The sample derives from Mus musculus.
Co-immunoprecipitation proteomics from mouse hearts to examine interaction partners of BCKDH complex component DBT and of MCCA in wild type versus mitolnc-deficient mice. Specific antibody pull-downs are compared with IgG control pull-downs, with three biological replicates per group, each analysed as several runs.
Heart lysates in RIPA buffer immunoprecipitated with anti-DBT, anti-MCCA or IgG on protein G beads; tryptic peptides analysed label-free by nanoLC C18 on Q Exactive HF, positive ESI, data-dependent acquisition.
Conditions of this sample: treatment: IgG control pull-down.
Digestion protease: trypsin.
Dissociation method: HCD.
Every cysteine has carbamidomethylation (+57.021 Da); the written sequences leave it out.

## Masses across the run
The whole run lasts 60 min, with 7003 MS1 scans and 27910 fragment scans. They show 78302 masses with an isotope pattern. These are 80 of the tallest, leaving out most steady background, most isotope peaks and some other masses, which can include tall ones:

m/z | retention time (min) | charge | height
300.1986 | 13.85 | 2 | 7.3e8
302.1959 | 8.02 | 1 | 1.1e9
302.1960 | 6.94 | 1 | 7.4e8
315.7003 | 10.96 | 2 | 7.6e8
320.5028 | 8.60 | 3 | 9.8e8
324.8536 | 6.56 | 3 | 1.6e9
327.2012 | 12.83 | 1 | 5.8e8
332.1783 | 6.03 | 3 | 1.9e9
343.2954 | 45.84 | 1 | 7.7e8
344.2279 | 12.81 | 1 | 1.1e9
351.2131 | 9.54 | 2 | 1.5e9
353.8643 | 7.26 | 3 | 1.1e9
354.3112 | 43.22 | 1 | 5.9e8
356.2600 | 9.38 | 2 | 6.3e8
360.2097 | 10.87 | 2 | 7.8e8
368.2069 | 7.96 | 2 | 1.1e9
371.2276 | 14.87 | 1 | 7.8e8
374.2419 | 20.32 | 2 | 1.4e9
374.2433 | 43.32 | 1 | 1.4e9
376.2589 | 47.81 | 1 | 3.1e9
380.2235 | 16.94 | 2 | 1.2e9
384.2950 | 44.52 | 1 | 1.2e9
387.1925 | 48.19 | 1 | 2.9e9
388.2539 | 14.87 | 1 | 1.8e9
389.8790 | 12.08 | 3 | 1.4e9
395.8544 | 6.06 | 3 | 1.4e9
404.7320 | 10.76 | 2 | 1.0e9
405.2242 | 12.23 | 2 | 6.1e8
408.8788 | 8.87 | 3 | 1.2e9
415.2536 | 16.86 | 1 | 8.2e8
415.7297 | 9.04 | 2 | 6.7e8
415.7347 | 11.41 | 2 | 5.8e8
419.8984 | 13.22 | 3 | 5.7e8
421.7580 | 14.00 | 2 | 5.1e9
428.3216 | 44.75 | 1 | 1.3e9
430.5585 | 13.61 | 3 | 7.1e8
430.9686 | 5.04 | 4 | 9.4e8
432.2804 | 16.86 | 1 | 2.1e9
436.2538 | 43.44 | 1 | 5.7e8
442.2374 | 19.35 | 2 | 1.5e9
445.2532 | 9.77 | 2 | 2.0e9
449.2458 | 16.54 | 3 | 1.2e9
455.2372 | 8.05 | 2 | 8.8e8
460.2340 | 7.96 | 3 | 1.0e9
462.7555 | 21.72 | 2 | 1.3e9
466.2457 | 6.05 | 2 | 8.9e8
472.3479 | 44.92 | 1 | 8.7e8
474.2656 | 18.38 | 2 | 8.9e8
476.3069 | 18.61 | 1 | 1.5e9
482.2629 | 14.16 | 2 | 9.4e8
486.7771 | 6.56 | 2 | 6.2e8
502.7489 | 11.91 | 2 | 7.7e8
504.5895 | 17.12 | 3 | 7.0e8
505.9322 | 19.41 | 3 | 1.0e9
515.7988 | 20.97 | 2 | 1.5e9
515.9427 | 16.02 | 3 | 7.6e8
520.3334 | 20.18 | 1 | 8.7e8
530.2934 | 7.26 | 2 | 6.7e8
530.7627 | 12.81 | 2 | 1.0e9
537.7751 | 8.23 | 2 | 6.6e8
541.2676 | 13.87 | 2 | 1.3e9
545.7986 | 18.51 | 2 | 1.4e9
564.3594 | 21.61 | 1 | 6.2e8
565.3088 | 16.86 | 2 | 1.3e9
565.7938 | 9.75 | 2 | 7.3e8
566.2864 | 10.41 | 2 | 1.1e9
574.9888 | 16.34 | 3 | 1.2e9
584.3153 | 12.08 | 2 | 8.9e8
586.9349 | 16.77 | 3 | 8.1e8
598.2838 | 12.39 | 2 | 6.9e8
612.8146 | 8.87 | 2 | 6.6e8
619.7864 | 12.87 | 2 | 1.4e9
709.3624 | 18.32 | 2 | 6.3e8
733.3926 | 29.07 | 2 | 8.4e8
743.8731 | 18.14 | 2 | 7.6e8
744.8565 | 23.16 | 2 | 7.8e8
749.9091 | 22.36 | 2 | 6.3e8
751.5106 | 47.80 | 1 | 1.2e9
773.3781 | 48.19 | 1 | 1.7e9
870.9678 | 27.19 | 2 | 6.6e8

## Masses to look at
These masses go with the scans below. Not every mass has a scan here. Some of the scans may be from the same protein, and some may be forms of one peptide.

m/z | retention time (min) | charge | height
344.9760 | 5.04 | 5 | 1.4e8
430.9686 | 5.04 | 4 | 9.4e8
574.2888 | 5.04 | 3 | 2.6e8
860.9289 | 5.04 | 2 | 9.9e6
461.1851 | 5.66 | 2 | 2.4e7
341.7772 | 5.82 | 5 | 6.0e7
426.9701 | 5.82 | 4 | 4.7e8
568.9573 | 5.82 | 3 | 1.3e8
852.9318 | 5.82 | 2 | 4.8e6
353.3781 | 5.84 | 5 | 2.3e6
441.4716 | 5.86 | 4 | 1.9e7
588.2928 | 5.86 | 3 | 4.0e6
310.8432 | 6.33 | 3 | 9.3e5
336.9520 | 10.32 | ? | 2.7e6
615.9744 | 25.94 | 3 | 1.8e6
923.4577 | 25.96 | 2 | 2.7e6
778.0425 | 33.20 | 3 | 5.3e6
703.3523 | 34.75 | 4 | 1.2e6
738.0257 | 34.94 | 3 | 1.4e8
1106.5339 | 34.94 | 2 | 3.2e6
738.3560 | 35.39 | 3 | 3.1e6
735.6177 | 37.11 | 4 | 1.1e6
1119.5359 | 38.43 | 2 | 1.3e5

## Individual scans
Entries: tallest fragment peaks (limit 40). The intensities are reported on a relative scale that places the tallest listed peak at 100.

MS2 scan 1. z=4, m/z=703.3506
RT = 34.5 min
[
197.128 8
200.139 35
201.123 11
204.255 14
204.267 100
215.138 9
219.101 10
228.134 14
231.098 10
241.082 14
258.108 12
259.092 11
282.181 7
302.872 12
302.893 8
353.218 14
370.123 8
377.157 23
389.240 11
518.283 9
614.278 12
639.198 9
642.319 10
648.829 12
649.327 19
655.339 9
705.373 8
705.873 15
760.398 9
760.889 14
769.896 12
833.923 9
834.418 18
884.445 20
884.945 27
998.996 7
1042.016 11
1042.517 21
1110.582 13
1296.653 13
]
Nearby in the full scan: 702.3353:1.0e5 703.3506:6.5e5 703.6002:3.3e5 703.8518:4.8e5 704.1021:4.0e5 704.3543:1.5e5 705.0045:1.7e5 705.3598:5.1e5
Hits:
1. NLQEEISDLTEQLGEGGKNVHELEK isolated at M+1 (weak)
2. NLQEEISDLTEQ[Deamidated]LGEGGKNVHELEK (weak)
Source protein: Myosin-6 (Myh6, Q02566)
Peak labels (best match):
  200.139 a(2)
  228.134 b(2)
  389.240 y(3)
  518.283 y(4)
  614.278 b(5)
  648.829 y(12) 2+
  649.327 y(12) 2+ 13C
  655.339 y(5)
  705.373 y(13) 2+
  705.873 y(13) 2+ 13C
  760.398 y(14)-H2O 2+
  760.889 y(14)-NH3 2+
  833.923 y(15) 2+
  834.418 y(15) 2+ 13C
  884.445 y(16) 2+
  884.945 y(16) 2+ 13C
  1042.016 y(19) 2+
  1042.517 y(19) 2+ 13C
  1110.582 y(10)
  1296.653 y(12)

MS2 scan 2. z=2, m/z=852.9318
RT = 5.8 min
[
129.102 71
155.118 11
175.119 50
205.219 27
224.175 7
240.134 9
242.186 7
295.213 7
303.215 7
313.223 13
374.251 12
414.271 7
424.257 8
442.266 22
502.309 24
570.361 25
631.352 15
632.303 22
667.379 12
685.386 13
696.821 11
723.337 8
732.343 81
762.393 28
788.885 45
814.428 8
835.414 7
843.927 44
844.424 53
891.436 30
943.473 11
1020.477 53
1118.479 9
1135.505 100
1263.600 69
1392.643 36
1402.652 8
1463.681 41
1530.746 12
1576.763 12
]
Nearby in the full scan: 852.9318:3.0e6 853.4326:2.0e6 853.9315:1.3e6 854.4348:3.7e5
Hits:
1. KLAEKDEEMEQAKR (very strong)
Source protein: Myosin-6 (Myh6, Q02566) (or a close relative)
Peak labels:
  175.119 y(1)
  224.175 b(2)-H2O
  242.186 b(2)
  295.213 b(3)-H2O
  303.215 y(2)
  313.223 b(3)
  374.251 y(3)
  414.271 a(4)
  424.257 b(4)-H2O
  442.266 b(4)
  502.309 y(4)
  570.361 b(5)
  631.352 y(5)
  632.303 y(10) 2+
  667.379 b(6)-H2O
  685.386 b(6)
  696.821 y(11) 2+
  723.337 y(12)-H2O 2+
  732.343 y(12) 2+
  762.393 y(6)
  788.885 y(13) 2+
  814.428 b(7)
  843.927 precursor-H2O 2+
  844.424 precursor-NH3 2+
  891.436 y(7)
  943.473 b(8)
  1020.477 y(8)
  1118.479 y(9)-NH3
  1135.505 y(9)
  1263.600 y(10)
  1392.643 y(11)
  1402.652 b(12)
  1463.681 y(12)
  1530.746 b(13)
  1576.763 y(13)

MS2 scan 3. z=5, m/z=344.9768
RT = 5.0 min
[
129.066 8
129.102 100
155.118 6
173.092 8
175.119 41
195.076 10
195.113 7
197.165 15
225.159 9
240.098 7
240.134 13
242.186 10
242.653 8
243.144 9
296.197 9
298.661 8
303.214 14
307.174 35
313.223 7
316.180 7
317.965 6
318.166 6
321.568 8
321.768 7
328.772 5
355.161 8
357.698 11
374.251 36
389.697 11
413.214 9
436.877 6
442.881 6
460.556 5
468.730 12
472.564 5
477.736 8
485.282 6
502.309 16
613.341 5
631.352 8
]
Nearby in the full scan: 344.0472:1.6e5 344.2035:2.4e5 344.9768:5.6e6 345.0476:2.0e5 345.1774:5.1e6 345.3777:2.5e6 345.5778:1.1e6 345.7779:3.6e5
Against scan 2, this peptide measures about 16.00 Da heavier. Shared peaks include that scan's b(2), b(3), y(1), y(2), y(3), y(4) and y(5).
Hits:
1. KLAEKDEEM[Oxidation]EQAKR (very strong)
Source protein: Myosin-6 (Myh6, Q02566) (or a close relative)
Peak labels:
  175.119 y(1)
  225.159 b(2)-NH3
  242.186 b(2)
  243.144 y(4)-NH3 2+
  296.197 b(3)-NH3
  303.214 y(2)
  307.174 y(5)-H2O 2+
  313.223 b(3)
  316.180 y(5) 2+
  357.698 y(6)-CH4SO 2+
  374.251 y(3)
  389.697 y(6) 2+
  485.282 y(4)-NH3
  502.309 y(4)
  613.341 y(5)-H2O
  631.352 y(5)

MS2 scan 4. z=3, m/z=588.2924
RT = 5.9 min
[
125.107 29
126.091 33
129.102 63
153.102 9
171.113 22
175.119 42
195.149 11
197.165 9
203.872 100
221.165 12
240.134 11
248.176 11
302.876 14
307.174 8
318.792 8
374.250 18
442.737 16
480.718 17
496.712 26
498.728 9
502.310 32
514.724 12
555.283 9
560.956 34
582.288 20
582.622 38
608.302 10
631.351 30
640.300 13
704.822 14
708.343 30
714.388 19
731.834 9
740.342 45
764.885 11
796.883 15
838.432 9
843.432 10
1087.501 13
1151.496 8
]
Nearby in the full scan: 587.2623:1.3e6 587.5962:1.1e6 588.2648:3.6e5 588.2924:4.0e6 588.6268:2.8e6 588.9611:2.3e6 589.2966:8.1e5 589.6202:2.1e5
Against scan 3, this peptide measures about 42.01 Da heavier. Shared peaks include that scan's y(1), y(3), y(4) and y(5).
Hits:
1. [Acetyl]-KLAEKDEEM[Oxidation]EQAKR (strong)
2. K[Acetyl]LAEKDEEM[Oxidation]EQAKR (very weak)
Source protein: Myosin-6 (Myh6, Q02566) (or a close relative)
Peak labels (best match):
  171.113 b(1)
  175.119 y(1)
  307.174 y(5)-H2O 2+
  374.250 y(3)
  502.310 y(4)
  582.288 precursor-H2O 3+
  582.622 precursor-NH3 3+
  608.302 y(10)-CH4SO 2+
  631.351 y(5)
  640.300 y(10) 2+
  704.822 y(11) 2+
  708.343 y(12)-CH4SO 2+
  714.388 y(6)-CH4SO
  731.834 y(12)-NH3 2+
  740.342 y(12) 2+
  764.885 y(13)-CH4SO 2+
  796.883 y(13) 2+
  838.432 b(7)-H2O
  843.432 y(7)-CH4SO
  1087.501 y(9)-CH4SO
  1151.496 y(9)

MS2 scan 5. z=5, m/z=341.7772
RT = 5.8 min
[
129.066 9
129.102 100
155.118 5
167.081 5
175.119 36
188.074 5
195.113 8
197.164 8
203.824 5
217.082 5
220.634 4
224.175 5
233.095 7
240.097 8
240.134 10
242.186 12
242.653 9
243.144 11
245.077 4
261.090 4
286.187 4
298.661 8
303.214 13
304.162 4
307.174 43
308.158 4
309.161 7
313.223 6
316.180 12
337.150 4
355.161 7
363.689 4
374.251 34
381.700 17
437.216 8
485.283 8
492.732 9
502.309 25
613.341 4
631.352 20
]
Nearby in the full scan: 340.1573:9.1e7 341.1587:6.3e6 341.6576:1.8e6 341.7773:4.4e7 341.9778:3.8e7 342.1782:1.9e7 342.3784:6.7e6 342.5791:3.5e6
The same neutral mass as scan 2, at another charge and at about the same time. Recurring here: scan 2's b(2), b(3), y(1), y(2), y(3), y(4) and y(5).
Hits:
1. KLAEKDEEMEQAKR (very strong)
Source protein: Myosin-6 (Myh6, Q02566) (or a close relative)
Peak labels:
  175.119 y(1)
  217.082 internal DE-CO
  224.175 b(2)-H2O
  233.095 internal EM-CO
  242.186 b(2)
  243.144 y(4)-NH3 2+
  245.077 internal DE
  261.090 internal EM
  286.187 y(2)-NH3
  303.214 y(2)
  307.174 y(5)-H2O 2+
  313.223 b(3)
  316.180 y(5) 2+
  374.251 y(3)
  381.700 y(6) 2+
  437.216 y(7)-H2O 2+
  485.283 y(4)-NH3
  502.309 y(4)
  613.341 y(5)-H2O
  631.352 y(5)

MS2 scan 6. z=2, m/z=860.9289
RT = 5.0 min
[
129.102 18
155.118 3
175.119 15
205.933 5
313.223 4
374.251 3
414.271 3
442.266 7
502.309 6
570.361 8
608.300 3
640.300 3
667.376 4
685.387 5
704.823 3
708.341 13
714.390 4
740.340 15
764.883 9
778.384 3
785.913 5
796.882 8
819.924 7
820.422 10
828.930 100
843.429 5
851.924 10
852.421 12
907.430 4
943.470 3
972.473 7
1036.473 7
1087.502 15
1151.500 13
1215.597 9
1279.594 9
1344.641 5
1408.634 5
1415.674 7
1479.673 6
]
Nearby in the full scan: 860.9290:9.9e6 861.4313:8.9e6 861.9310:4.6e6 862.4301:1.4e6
Same neutral mass as scan 3, at another charge and at about the same time. The peaks in common include that scan's b(3), y(1), y(3) and y(4).
Hits:
1. KLAEKDEEM[Oxidation]EQAKR (very strong)
Source protein: Myosin-6 (Myh6, Q02566) (or a close relative)
Peak labels:
  175.119 y(1)
  313.223 b(3)
  374.251 y(3)
  414.271 a(4)
  442.266 b(4)
  502.309 y(4)
  570.361 b(5)
  608.300 y(10)-CH4SO 2+
  640.300 y(10) 2+
  667.376 b(6)-H2O
  685.387 b(6)
  704.823 y(11) 2+
  708.341 y(12)-CH4SO 2+
  714.390 y(6)-CH4SO
  740.340 y(12) 2+
  764.883 y(13)-CH4SO 2+
  778.384 y(6)
  796.882 y(13) 2+
  828.930 precursor-CH4SO 2+
  843.429 y(7)-CH4SO
  851.924 precursor-H2O 2+
  852.421 precursor-NH3 2+
  907.430 y(7)
  943.470 b(8)
  972.473 y(8)-CH4SO
  1036.473 y(8)
  1087.502 y(9)-CH4SO
  1151.500 y(9)
  1215.597 y(10)-CH4SO
  1279.594 y(10)
  1344.641 y(11)-CH4SO
  1408.634 y(11)
  1415.674 y(12)-CH4SO
  1479.673 y(12)

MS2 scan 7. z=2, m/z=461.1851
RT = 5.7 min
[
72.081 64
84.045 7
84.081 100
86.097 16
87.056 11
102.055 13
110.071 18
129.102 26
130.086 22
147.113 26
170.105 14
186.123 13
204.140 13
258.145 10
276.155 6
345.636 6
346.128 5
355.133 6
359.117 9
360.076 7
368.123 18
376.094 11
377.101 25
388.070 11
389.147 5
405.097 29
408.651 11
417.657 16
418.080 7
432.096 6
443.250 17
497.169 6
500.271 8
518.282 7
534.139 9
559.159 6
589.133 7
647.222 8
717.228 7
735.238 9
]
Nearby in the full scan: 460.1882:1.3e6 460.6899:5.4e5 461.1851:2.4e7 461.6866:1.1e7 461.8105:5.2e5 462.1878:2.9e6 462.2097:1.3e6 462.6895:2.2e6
Hits:
1. NVHELEK, carrying an iron(III) ion in place of three protons (+52.911 Da) at an undetermined site (weak)
Source protein: Myosin-6 (Myh6, Q02566) (or a close relative), if the peptide is right
Peak labels:
  72.081 V immonium
  84.045 E-H2O immonium
  84.081 K-NH3 immonium
  86.097 L/I immonium
  87.056 a(1)
  102.055 E immonium
  110.071 H immonium
  129.102 y(1)-H2O
  130.086 y(1)-NH3
  147.113 y(1)
  186.123 a(2)
  258.145 y(2)-H2O
  276.155 y(2)

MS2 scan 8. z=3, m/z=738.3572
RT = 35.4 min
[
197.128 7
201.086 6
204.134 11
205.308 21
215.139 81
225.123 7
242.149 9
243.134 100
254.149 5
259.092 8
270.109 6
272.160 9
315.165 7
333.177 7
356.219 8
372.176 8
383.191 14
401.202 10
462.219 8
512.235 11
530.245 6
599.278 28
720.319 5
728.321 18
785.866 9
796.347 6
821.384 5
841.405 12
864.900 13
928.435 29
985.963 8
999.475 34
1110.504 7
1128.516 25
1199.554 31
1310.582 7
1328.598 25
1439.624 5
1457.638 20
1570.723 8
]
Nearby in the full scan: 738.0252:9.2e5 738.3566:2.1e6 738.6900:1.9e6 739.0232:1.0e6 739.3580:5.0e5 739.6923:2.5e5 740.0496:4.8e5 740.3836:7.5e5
Hits:
1. LELQSALEEAEASLEHEEGK isolated at M+1 (weak)
2. LELQ[Deamidated]SALEEAEASLEHEEGK (weak)
Source protein: Myosin-6 (Myh6, Q02566) (or a close relative)
Peak labels (best match):
  201.086 internal EA
  204.134 y(2)
  215.139 a(2)
  225.123 b(2)-H2O
  242.149 internal LQ
  243.134 b(2)
  254.149 internal SAL-H2O
  259.092 internal EE
  272.160 internal SAL
  315.165 y(3)-H2O
  333.177 y(3)
  356.219 b(3)
  372.176 internal LEE
  401.202 internal SALE
  462.219 y(4)
  599.278 y(5)
  720.319 y(13)-H2O 2+
  728.321 y(6)
  785.866 y(14) 2+
  821.384 y(15) 2+
  841.405 y(7)
  864.900 y(16) 2+
  928.435 y(8)
  999.475 y(9)
  1110.504 y(10)-H2O
  1128.516 y(10)
  1199.554 y(11)
  1310.582 y(12)-H2O
  1328.598 y(12)
  1439.624 y(13)-H2O
  1457.638 y(13)
  1570.723 y(14)

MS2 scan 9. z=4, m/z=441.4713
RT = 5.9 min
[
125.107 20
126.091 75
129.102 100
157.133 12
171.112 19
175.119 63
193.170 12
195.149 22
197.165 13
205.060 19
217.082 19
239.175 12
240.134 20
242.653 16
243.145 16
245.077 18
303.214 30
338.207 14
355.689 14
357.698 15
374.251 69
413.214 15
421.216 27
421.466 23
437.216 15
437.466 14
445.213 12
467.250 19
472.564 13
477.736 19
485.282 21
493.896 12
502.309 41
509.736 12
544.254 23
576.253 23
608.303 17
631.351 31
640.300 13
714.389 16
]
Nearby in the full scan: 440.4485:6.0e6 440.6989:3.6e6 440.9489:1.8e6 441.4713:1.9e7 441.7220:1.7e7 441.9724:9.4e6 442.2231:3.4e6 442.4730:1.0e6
The same neutral mass as scan 4, in a different charge state and at about the same time. Recurring here: scan 4's b(1), y(1), y(3), y(4), y(5) and y(10) 2+.
Hits:
1. [Acetyl]-KLAEKDEEM[Oxidation]EQAKR (strong)
2. KLAEK[Acetyl]DEEM[Oxidation]EQAKR (very weak)
3. K[Acetyl]LAEKDEEM[Oxidation]EQAKR (very weak)
Source protein: Myosin-6 (Myh6, Q02566) (or a close relative)
Peak labels (best match):
  171.112 b(1)
  175.119 y(1)
  217.082 internal DE-CO
  243.145 y(4)-NH3 2+
  245.077 internal DE
  303.214 y(2)
  338.207 b(3)-NH3
  355.689 b(6)-NH3 2+
  374.251 y(3)
  437.216 precursor-NH3 4+
  437.466 precursor-NH3 4+ 13C
  445.213 y(7)-H2O 2+
  467.250 b(4)-NH3
  485.282 y(4)-NH3
  493.896 y(12) 3+
  502.309 y(4)
  509.736 y(8)-H2O 2+
  544.254 y(9)-CH4SO 2+
  576.253 y(9) 2+
  608.303 y(10)-CH4SO 2+
  631.351 y(5)
  640.300 y(10) 2+
  714.389 y(6)-CH4SO

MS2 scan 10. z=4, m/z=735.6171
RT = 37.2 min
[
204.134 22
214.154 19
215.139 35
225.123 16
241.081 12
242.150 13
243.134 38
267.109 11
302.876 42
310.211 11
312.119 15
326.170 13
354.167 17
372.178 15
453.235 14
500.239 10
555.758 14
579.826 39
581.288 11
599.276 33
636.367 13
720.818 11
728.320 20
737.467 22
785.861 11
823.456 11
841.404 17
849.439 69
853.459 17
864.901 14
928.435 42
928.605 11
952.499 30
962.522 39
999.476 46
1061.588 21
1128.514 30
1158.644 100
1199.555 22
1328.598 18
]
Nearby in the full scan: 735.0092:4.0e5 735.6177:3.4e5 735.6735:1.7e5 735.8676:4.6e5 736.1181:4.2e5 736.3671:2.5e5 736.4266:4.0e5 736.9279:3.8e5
Hits:
1. Q[Deamidated]LEVEKLELQSALEEAEASLEHEEGK (strong)
2. QLEVEKLELQSALEEAEASLEHEEGK isolated at M+1 (very weak)
Source protein: Myosin-6 (Myh6, Q02566)
Peak labels (best match):
  204.134 y(2)
  214.154 internal LQ-CO
  215.139 a(2)
  225.123 b(2)-H2O
  242.150 internal LQ
  243.134 b(2)
  267.109 internal EH
  354.167 b(3)-H2O
  372.178 b(3)
  453.235 b(4)-H2O
  500.239 y(9) 2+
  555.758 y(10)-H2O 2+
  599.276 y(5)
  720.818 y(13)-NH3 2+
  728.320 y(6)
  785.861 y(14) 2+
  823.456 b(7)-H2O
  841.404 y(7)
  864.901 y(16) 2+
  928.435 y(8)
  952.499 b(8)-H2O
  999.476 y(9)
  1128.514 y(10)
  1199.555 y(11)
  1328.598 y(12)

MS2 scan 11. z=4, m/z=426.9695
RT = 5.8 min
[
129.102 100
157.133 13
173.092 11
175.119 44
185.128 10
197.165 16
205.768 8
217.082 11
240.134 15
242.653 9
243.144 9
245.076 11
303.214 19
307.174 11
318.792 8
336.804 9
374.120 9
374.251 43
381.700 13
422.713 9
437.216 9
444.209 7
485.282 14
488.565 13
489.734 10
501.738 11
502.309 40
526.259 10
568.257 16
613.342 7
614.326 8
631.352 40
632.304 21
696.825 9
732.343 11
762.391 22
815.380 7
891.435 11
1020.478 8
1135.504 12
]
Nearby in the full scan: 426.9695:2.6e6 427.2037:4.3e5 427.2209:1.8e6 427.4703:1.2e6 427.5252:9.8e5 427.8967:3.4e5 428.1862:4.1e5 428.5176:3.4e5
The same neutral mass as scan 2, at another charge and at about the same time. Shared peaks include that scan's y(5), y(6), y(7), y(8), y(9), y(10) 2+, y(11) 2+ and y(12) 2+.
Hits:
1. KLAEKDEEMEQAKR (very strong)
Source protein: Myosin-6 (Myh6, Q02566) (or a close relative)
Peak labels:
  157.133 internal LA-CO
  175.119 y(1)
  185.128 internal LA
  217.082 internal DE-CO
  243.144 y(4)-NH3 2+
  245.076 internal DE
  303.214 y(2)
  307.174 y(5)-H2O 2+
  374.120 internal DEE
  374.251 y(3)
  381.700 y(6) 2+
  422.713 precursor-NH3 4+
  437.216 y(7)-H2O 2+
  444.209 internal AEKD
  485.282 y(4)-NH3
  488.565 y(12) 3+
  501.738 y(8)-H2O 2+
  502.309 y(4)
  526.259 y(13) 3+
  568.257 y(9) 2+
  613.342 y(5)-H2O
  614.326 y(5)-NH3
  631.352 y(5)
  632.304 y(10) 2+
  696.825 y(11) 2+
  732.343 y(12) 2+
  762.391 y(6)
  891.435 y(7)
  1020.478 y(8)
  1135.504 y(9)

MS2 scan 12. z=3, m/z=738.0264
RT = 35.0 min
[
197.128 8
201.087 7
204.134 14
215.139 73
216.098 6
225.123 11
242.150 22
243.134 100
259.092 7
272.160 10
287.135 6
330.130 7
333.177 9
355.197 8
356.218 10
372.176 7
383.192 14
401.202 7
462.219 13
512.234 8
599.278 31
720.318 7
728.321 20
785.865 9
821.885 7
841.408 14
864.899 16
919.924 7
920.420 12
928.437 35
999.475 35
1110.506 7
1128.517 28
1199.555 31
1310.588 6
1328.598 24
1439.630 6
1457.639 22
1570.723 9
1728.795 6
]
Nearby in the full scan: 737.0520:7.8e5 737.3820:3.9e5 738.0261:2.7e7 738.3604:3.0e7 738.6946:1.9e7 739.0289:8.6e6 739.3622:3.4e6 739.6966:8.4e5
Compared with scan 10, this peptide measures about 727.38 Da lighter. Recurring here: that scan's y(7), y(8), y(9), y(10), y(11), y(12), y(14) 2+ and y(16) 2+.
Hits:
1. LELQSALEEAEASLEHEEGK (very strong)
Source protein: Myosin-6 (Myh6, Q02566) (or a close relative)
Peak labels:
  201.087 internal EA
  204.134 y(2)
  215.139 a(2)
  216.098 internal QS
  225.123 b(2)-H2O
  242.150 internal LQ
  243.134 b(2)
  259.092 internal EE
  272.160 internal SAL
  287.135 internal QSA
  330.130 internal EEA
  333.177 y(3)
  356.218 b(3)
  372.176 internal LEE
  401.202 internal SALE
  462.219 y(4)
  599.278 y(5)
  720.318 y(13)-H2O 2+
  728.321 y(6)
  785.865 y(14) 2+
  841.408 y(7)
  864.899 y(16) 2+
  919.924 y(17)-H2O 2+
  920.420 y(17)-NH3 2+
  928.437 y(8)
  999.475 y(9)
  1110.506 y(10)-H2O
  1128.517 y(10)
  1199.555 y(11)
  1310.588 y(12)-H2O
  1328.598 y(12)
  1439.630 y(13)-H2O
  1457.639 y(13)
  1570.723 y(14)
  1728.795 y(16)

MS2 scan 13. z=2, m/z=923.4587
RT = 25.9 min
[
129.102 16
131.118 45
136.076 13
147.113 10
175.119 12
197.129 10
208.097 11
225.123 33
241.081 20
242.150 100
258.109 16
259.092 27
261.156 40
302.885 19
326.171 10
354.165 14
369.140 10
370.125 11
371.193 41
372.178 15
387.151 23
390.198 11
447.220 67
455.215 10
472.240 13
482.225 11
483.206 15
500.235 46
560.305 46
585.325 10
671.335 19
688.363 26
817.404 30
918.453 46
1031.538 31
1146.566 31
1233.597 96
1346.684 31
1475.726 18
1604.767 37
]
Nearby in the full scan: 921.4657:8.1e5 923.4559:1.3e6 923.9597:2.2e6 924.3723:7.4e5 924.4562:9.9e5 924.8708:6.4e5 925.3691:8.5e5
Hits:
1. LQEEISDLTEQLGEGGK (very strong)
Source protein: Myosin-6 (Myh6, Q02566)
Peak labels:
  129.102 y(1)-H2O
  147.113 y(1)
  225.123 b(2)-NH3
  241.081 internal EE-H2O
  242.150 b(2)
  258.109 internal QE
  259.092 internal EE
  261.156 y(3)
  354.165 b(3)-NH3
  369.140 internal QEE-H2O
  371.193 b(3)
  372.178 internal EEI
  387.151 internal QEE
  390.198 y(4)
  447.220 y(5)
  472.240 a(4)
  482.225 b(4)-H2O
  483.206 b(4)-NH3
  500.235 b(4)
  560.305 y(6)
  671.335 y(7)-NH3
  688.363 y(7)
  817.404 y(8)
  918.453 y(9)
  1031.538 y(10)
  1146.566 y(11)
  1233.597 y(12)
  1346.684 y(13)
  1475.726 y(14)
  1604.767 y(15)

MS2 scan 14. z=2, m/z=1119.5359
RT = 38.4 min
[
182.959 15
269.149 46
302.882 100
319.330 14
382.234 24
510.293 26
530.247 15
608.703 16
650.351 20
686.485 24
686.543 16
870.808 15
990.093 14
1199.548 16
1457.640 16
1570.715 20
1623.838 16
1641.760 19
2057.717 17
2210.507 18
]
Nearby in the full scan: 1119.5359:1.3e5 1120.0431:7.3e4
Hits:
1. [Delta:H(2)C(2)]-LELQSALEEAEASLEHEEGK (very weak)
Source protein: Myosin-6 (Myh6, Q02566) (or a close relative), if the peptide is right
Peak labels:
  269.149 b(2)
  382.234 b(3)
  510.293 b(4)
  650.351 b(6)-H2O
  1199.548 y(11)
  1457.640 y(13)
  1570.715 y(14)
  1641.760 y(15)

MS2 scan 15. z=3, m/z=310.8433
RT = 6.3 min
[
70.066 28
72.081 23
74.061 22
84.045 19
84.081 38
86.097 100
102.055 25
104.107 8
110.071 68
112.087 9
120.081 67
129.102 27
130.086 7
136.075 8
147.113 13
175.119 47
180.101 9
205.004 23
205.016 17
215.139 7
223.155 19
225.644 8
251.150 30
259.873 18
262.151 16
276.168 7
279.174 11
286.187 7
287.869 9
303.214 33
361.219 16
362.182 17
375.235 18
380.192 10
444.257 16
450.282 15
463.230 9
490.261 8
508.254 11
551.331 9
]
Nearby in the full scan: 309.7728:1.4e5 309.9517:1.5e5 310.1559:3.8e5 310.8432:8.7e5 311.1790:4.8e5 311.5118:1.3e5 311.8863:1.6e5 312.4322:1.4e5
Hits:
1. HLETFKR (very strong)
Source protein: Myosin-6 (Myh6, Q02566) (or a close relative)
Peak labels:
  74.061 T immonium
  84.045 E-H2O immonium
  84.081 K-NH3 immonium
  86.097 L/I immonium
  102.055 E immonium
  110.071 H immonium
  112.087 R-NH3 immonium
  120.081 F immonium
  175.119 y(1)
  223.155 a(2)
  225.644 y(3) 2+
  251.150 b(2)
  276.168 y(4) 2+
  286.187 y(2)-NH3
  303.214 y(2)
  362.182 b(3)-H2O
  380.192 b(3)
  450.282 y(3)
  463.230 b(4)-H2O
  551.331 y(4)

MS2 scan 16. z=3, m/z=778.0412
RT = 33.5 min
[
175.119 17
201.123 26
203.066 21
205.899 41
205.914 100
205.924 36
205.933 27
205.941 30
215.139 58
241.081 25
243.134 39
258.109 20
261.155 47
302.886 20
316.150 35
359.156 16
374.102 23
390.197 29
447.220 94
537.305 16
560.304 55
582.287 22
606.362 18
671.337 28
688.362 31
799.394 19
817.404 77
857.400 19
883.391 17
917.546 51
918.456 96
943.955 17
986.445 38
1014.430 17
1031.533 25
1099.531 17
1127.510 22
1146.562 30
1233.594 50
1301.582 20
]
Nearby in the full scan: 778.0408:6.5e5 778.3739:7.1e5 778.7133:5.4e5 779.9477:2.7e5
Hits:
1. EN[Deamidated]KNLQEEISDLTEQLGEGGK (weak)
2. ENKN[Deamidated]LQEEISDLTEQLGEGGK (weak)
3. ENKNLQ[Deamidated]EEISDLTEQLGEGGK (very weak)
Source protein: Myosin-6 (Myh6, Q02566)
Peak labels (best match):
  201.123 internal IS
  203.066 internal SD
  215.139 internal LT
  243.134 internal EI
  258.109 internal QE
  261.155 y(3)
  316.150 internal ISD
  359.156 internal TEQ
  390.197 y(4)
  447.220 y(5)
  560.304 y(6)
  582.287 b(5)-H2O
  671.337 y(7)-NH3
  688.362 y(7)
  799.394 y(8)-H2O
  817.404 y(8)
  857.400 b(7)
  918.456 y(9)
  986.445 b(8)
  1031.533 y(10)
  1099.531 b(9)
  1146.562 y(11)
  1233.594 y(12)
  1301.582 b(11)

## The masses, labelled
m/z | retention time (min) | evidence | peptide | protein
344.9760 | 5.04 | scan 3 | KLAEKDEEM[Oxidation]EQAKR | Myh6 (or a close relative)
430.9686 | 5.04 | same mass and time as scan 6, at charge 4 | KLAEKDEEM[Oxidation]EQAKR | Myh6 (or a close relative)
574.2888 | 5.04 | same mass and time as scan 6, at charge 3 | KLAEKDEEM[Oxidation]EQAKR | Myh6 (or a close relative)
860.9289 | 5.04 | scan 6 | KLAEKDEEM[Oxidation]EQAKR | Myh6 (or a close relative)
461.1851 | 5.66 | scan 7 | NVHELEK with an iron(III) ion in place of three protons (+52.911 Da); the site is not settled (only a guess) | Myh6 (or a close relative), if the peptide is right
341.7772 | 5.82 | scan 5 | KLAEKDEEMEQAKR | Myh6 (or a close relative)
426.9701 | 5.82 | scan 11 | KLAEKDEEMEQAKR | Myh6 (or a close relative)
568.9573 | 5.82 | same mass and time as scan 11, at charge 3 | KLAEKDEEMEQAKR | Myh6 (or a close relative)
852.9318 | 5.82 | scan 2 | KLAEKDEEMEQAKR | Myh6 (or a close relative)
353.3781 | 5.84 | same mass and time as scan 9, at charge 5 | [Acetyl]-KLAEKDEEM[Oxidation]EQAKR (site uncertain) | Myh6 (or a close relative)
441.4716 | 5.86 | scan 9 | [Acetyl]-KLAEKDEEM[Oxidation]EQAKR (site uncertain) | Myh6 (or a close relative)
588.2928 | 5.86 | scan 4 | [Acetyl]-KLAEKDEEM[Oxidation]EQAKR (site uncertain) | Myh6 (or a close relative)
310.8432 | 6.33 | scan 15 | HLETFKR | Myh6 (or a close relative)
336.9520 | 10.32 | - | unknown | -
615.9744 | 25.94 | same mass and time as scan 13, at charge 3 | LQEEISDLTEQLGEGGK | Myh6
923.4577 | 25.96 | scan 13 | LQEEISDLTEQLGEGGK | Myh6
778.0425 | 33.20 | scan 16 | EN[Deamidated]KNLQEEISDLTEQLGEGGK (site uncertain) | Myh6
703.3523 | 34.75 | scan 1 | NLQEEISDLTEQLGEGGKNVHELEK isolated at M+1 (uncertain) | Myh6
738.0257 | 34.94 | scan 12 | LELQSALEEAEASLEHEEGK | Myh6 (or a close relative)
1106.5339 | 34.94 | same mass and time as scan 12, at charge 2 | LELQSALEEAEASLEHEEGK | Myh6 (or a close relative)
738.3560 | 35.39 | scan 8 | LELQSALEEAEASLEHEEGK isolated at M+1 (uncertain) | Myh6 (or a close relative)
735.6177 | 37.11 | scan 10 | Q[Deamidated]LEVEKLELQSALEEAEASLEHEEGK | Myh6
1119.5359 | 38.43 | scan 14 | [Delta:H(2)C(2)]-LELQSALEEAEASLEHEEGK (only a guess) | Myh6 (or a close relative), if the peptide is right

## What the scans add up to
- Scans 1, 2, 3, 4, 5, 6, 8, 9, 10, 11, 12, 13, 15 and 16: 7 peptides of Myosin-6 (Myh6, Q02566). These scans cover residues 1496-1530, 1534-1559 and 1577-1590 of its 1938 residues. 3 of the peptides could also come from a close relative. Scans 7 and 14 may belong here too.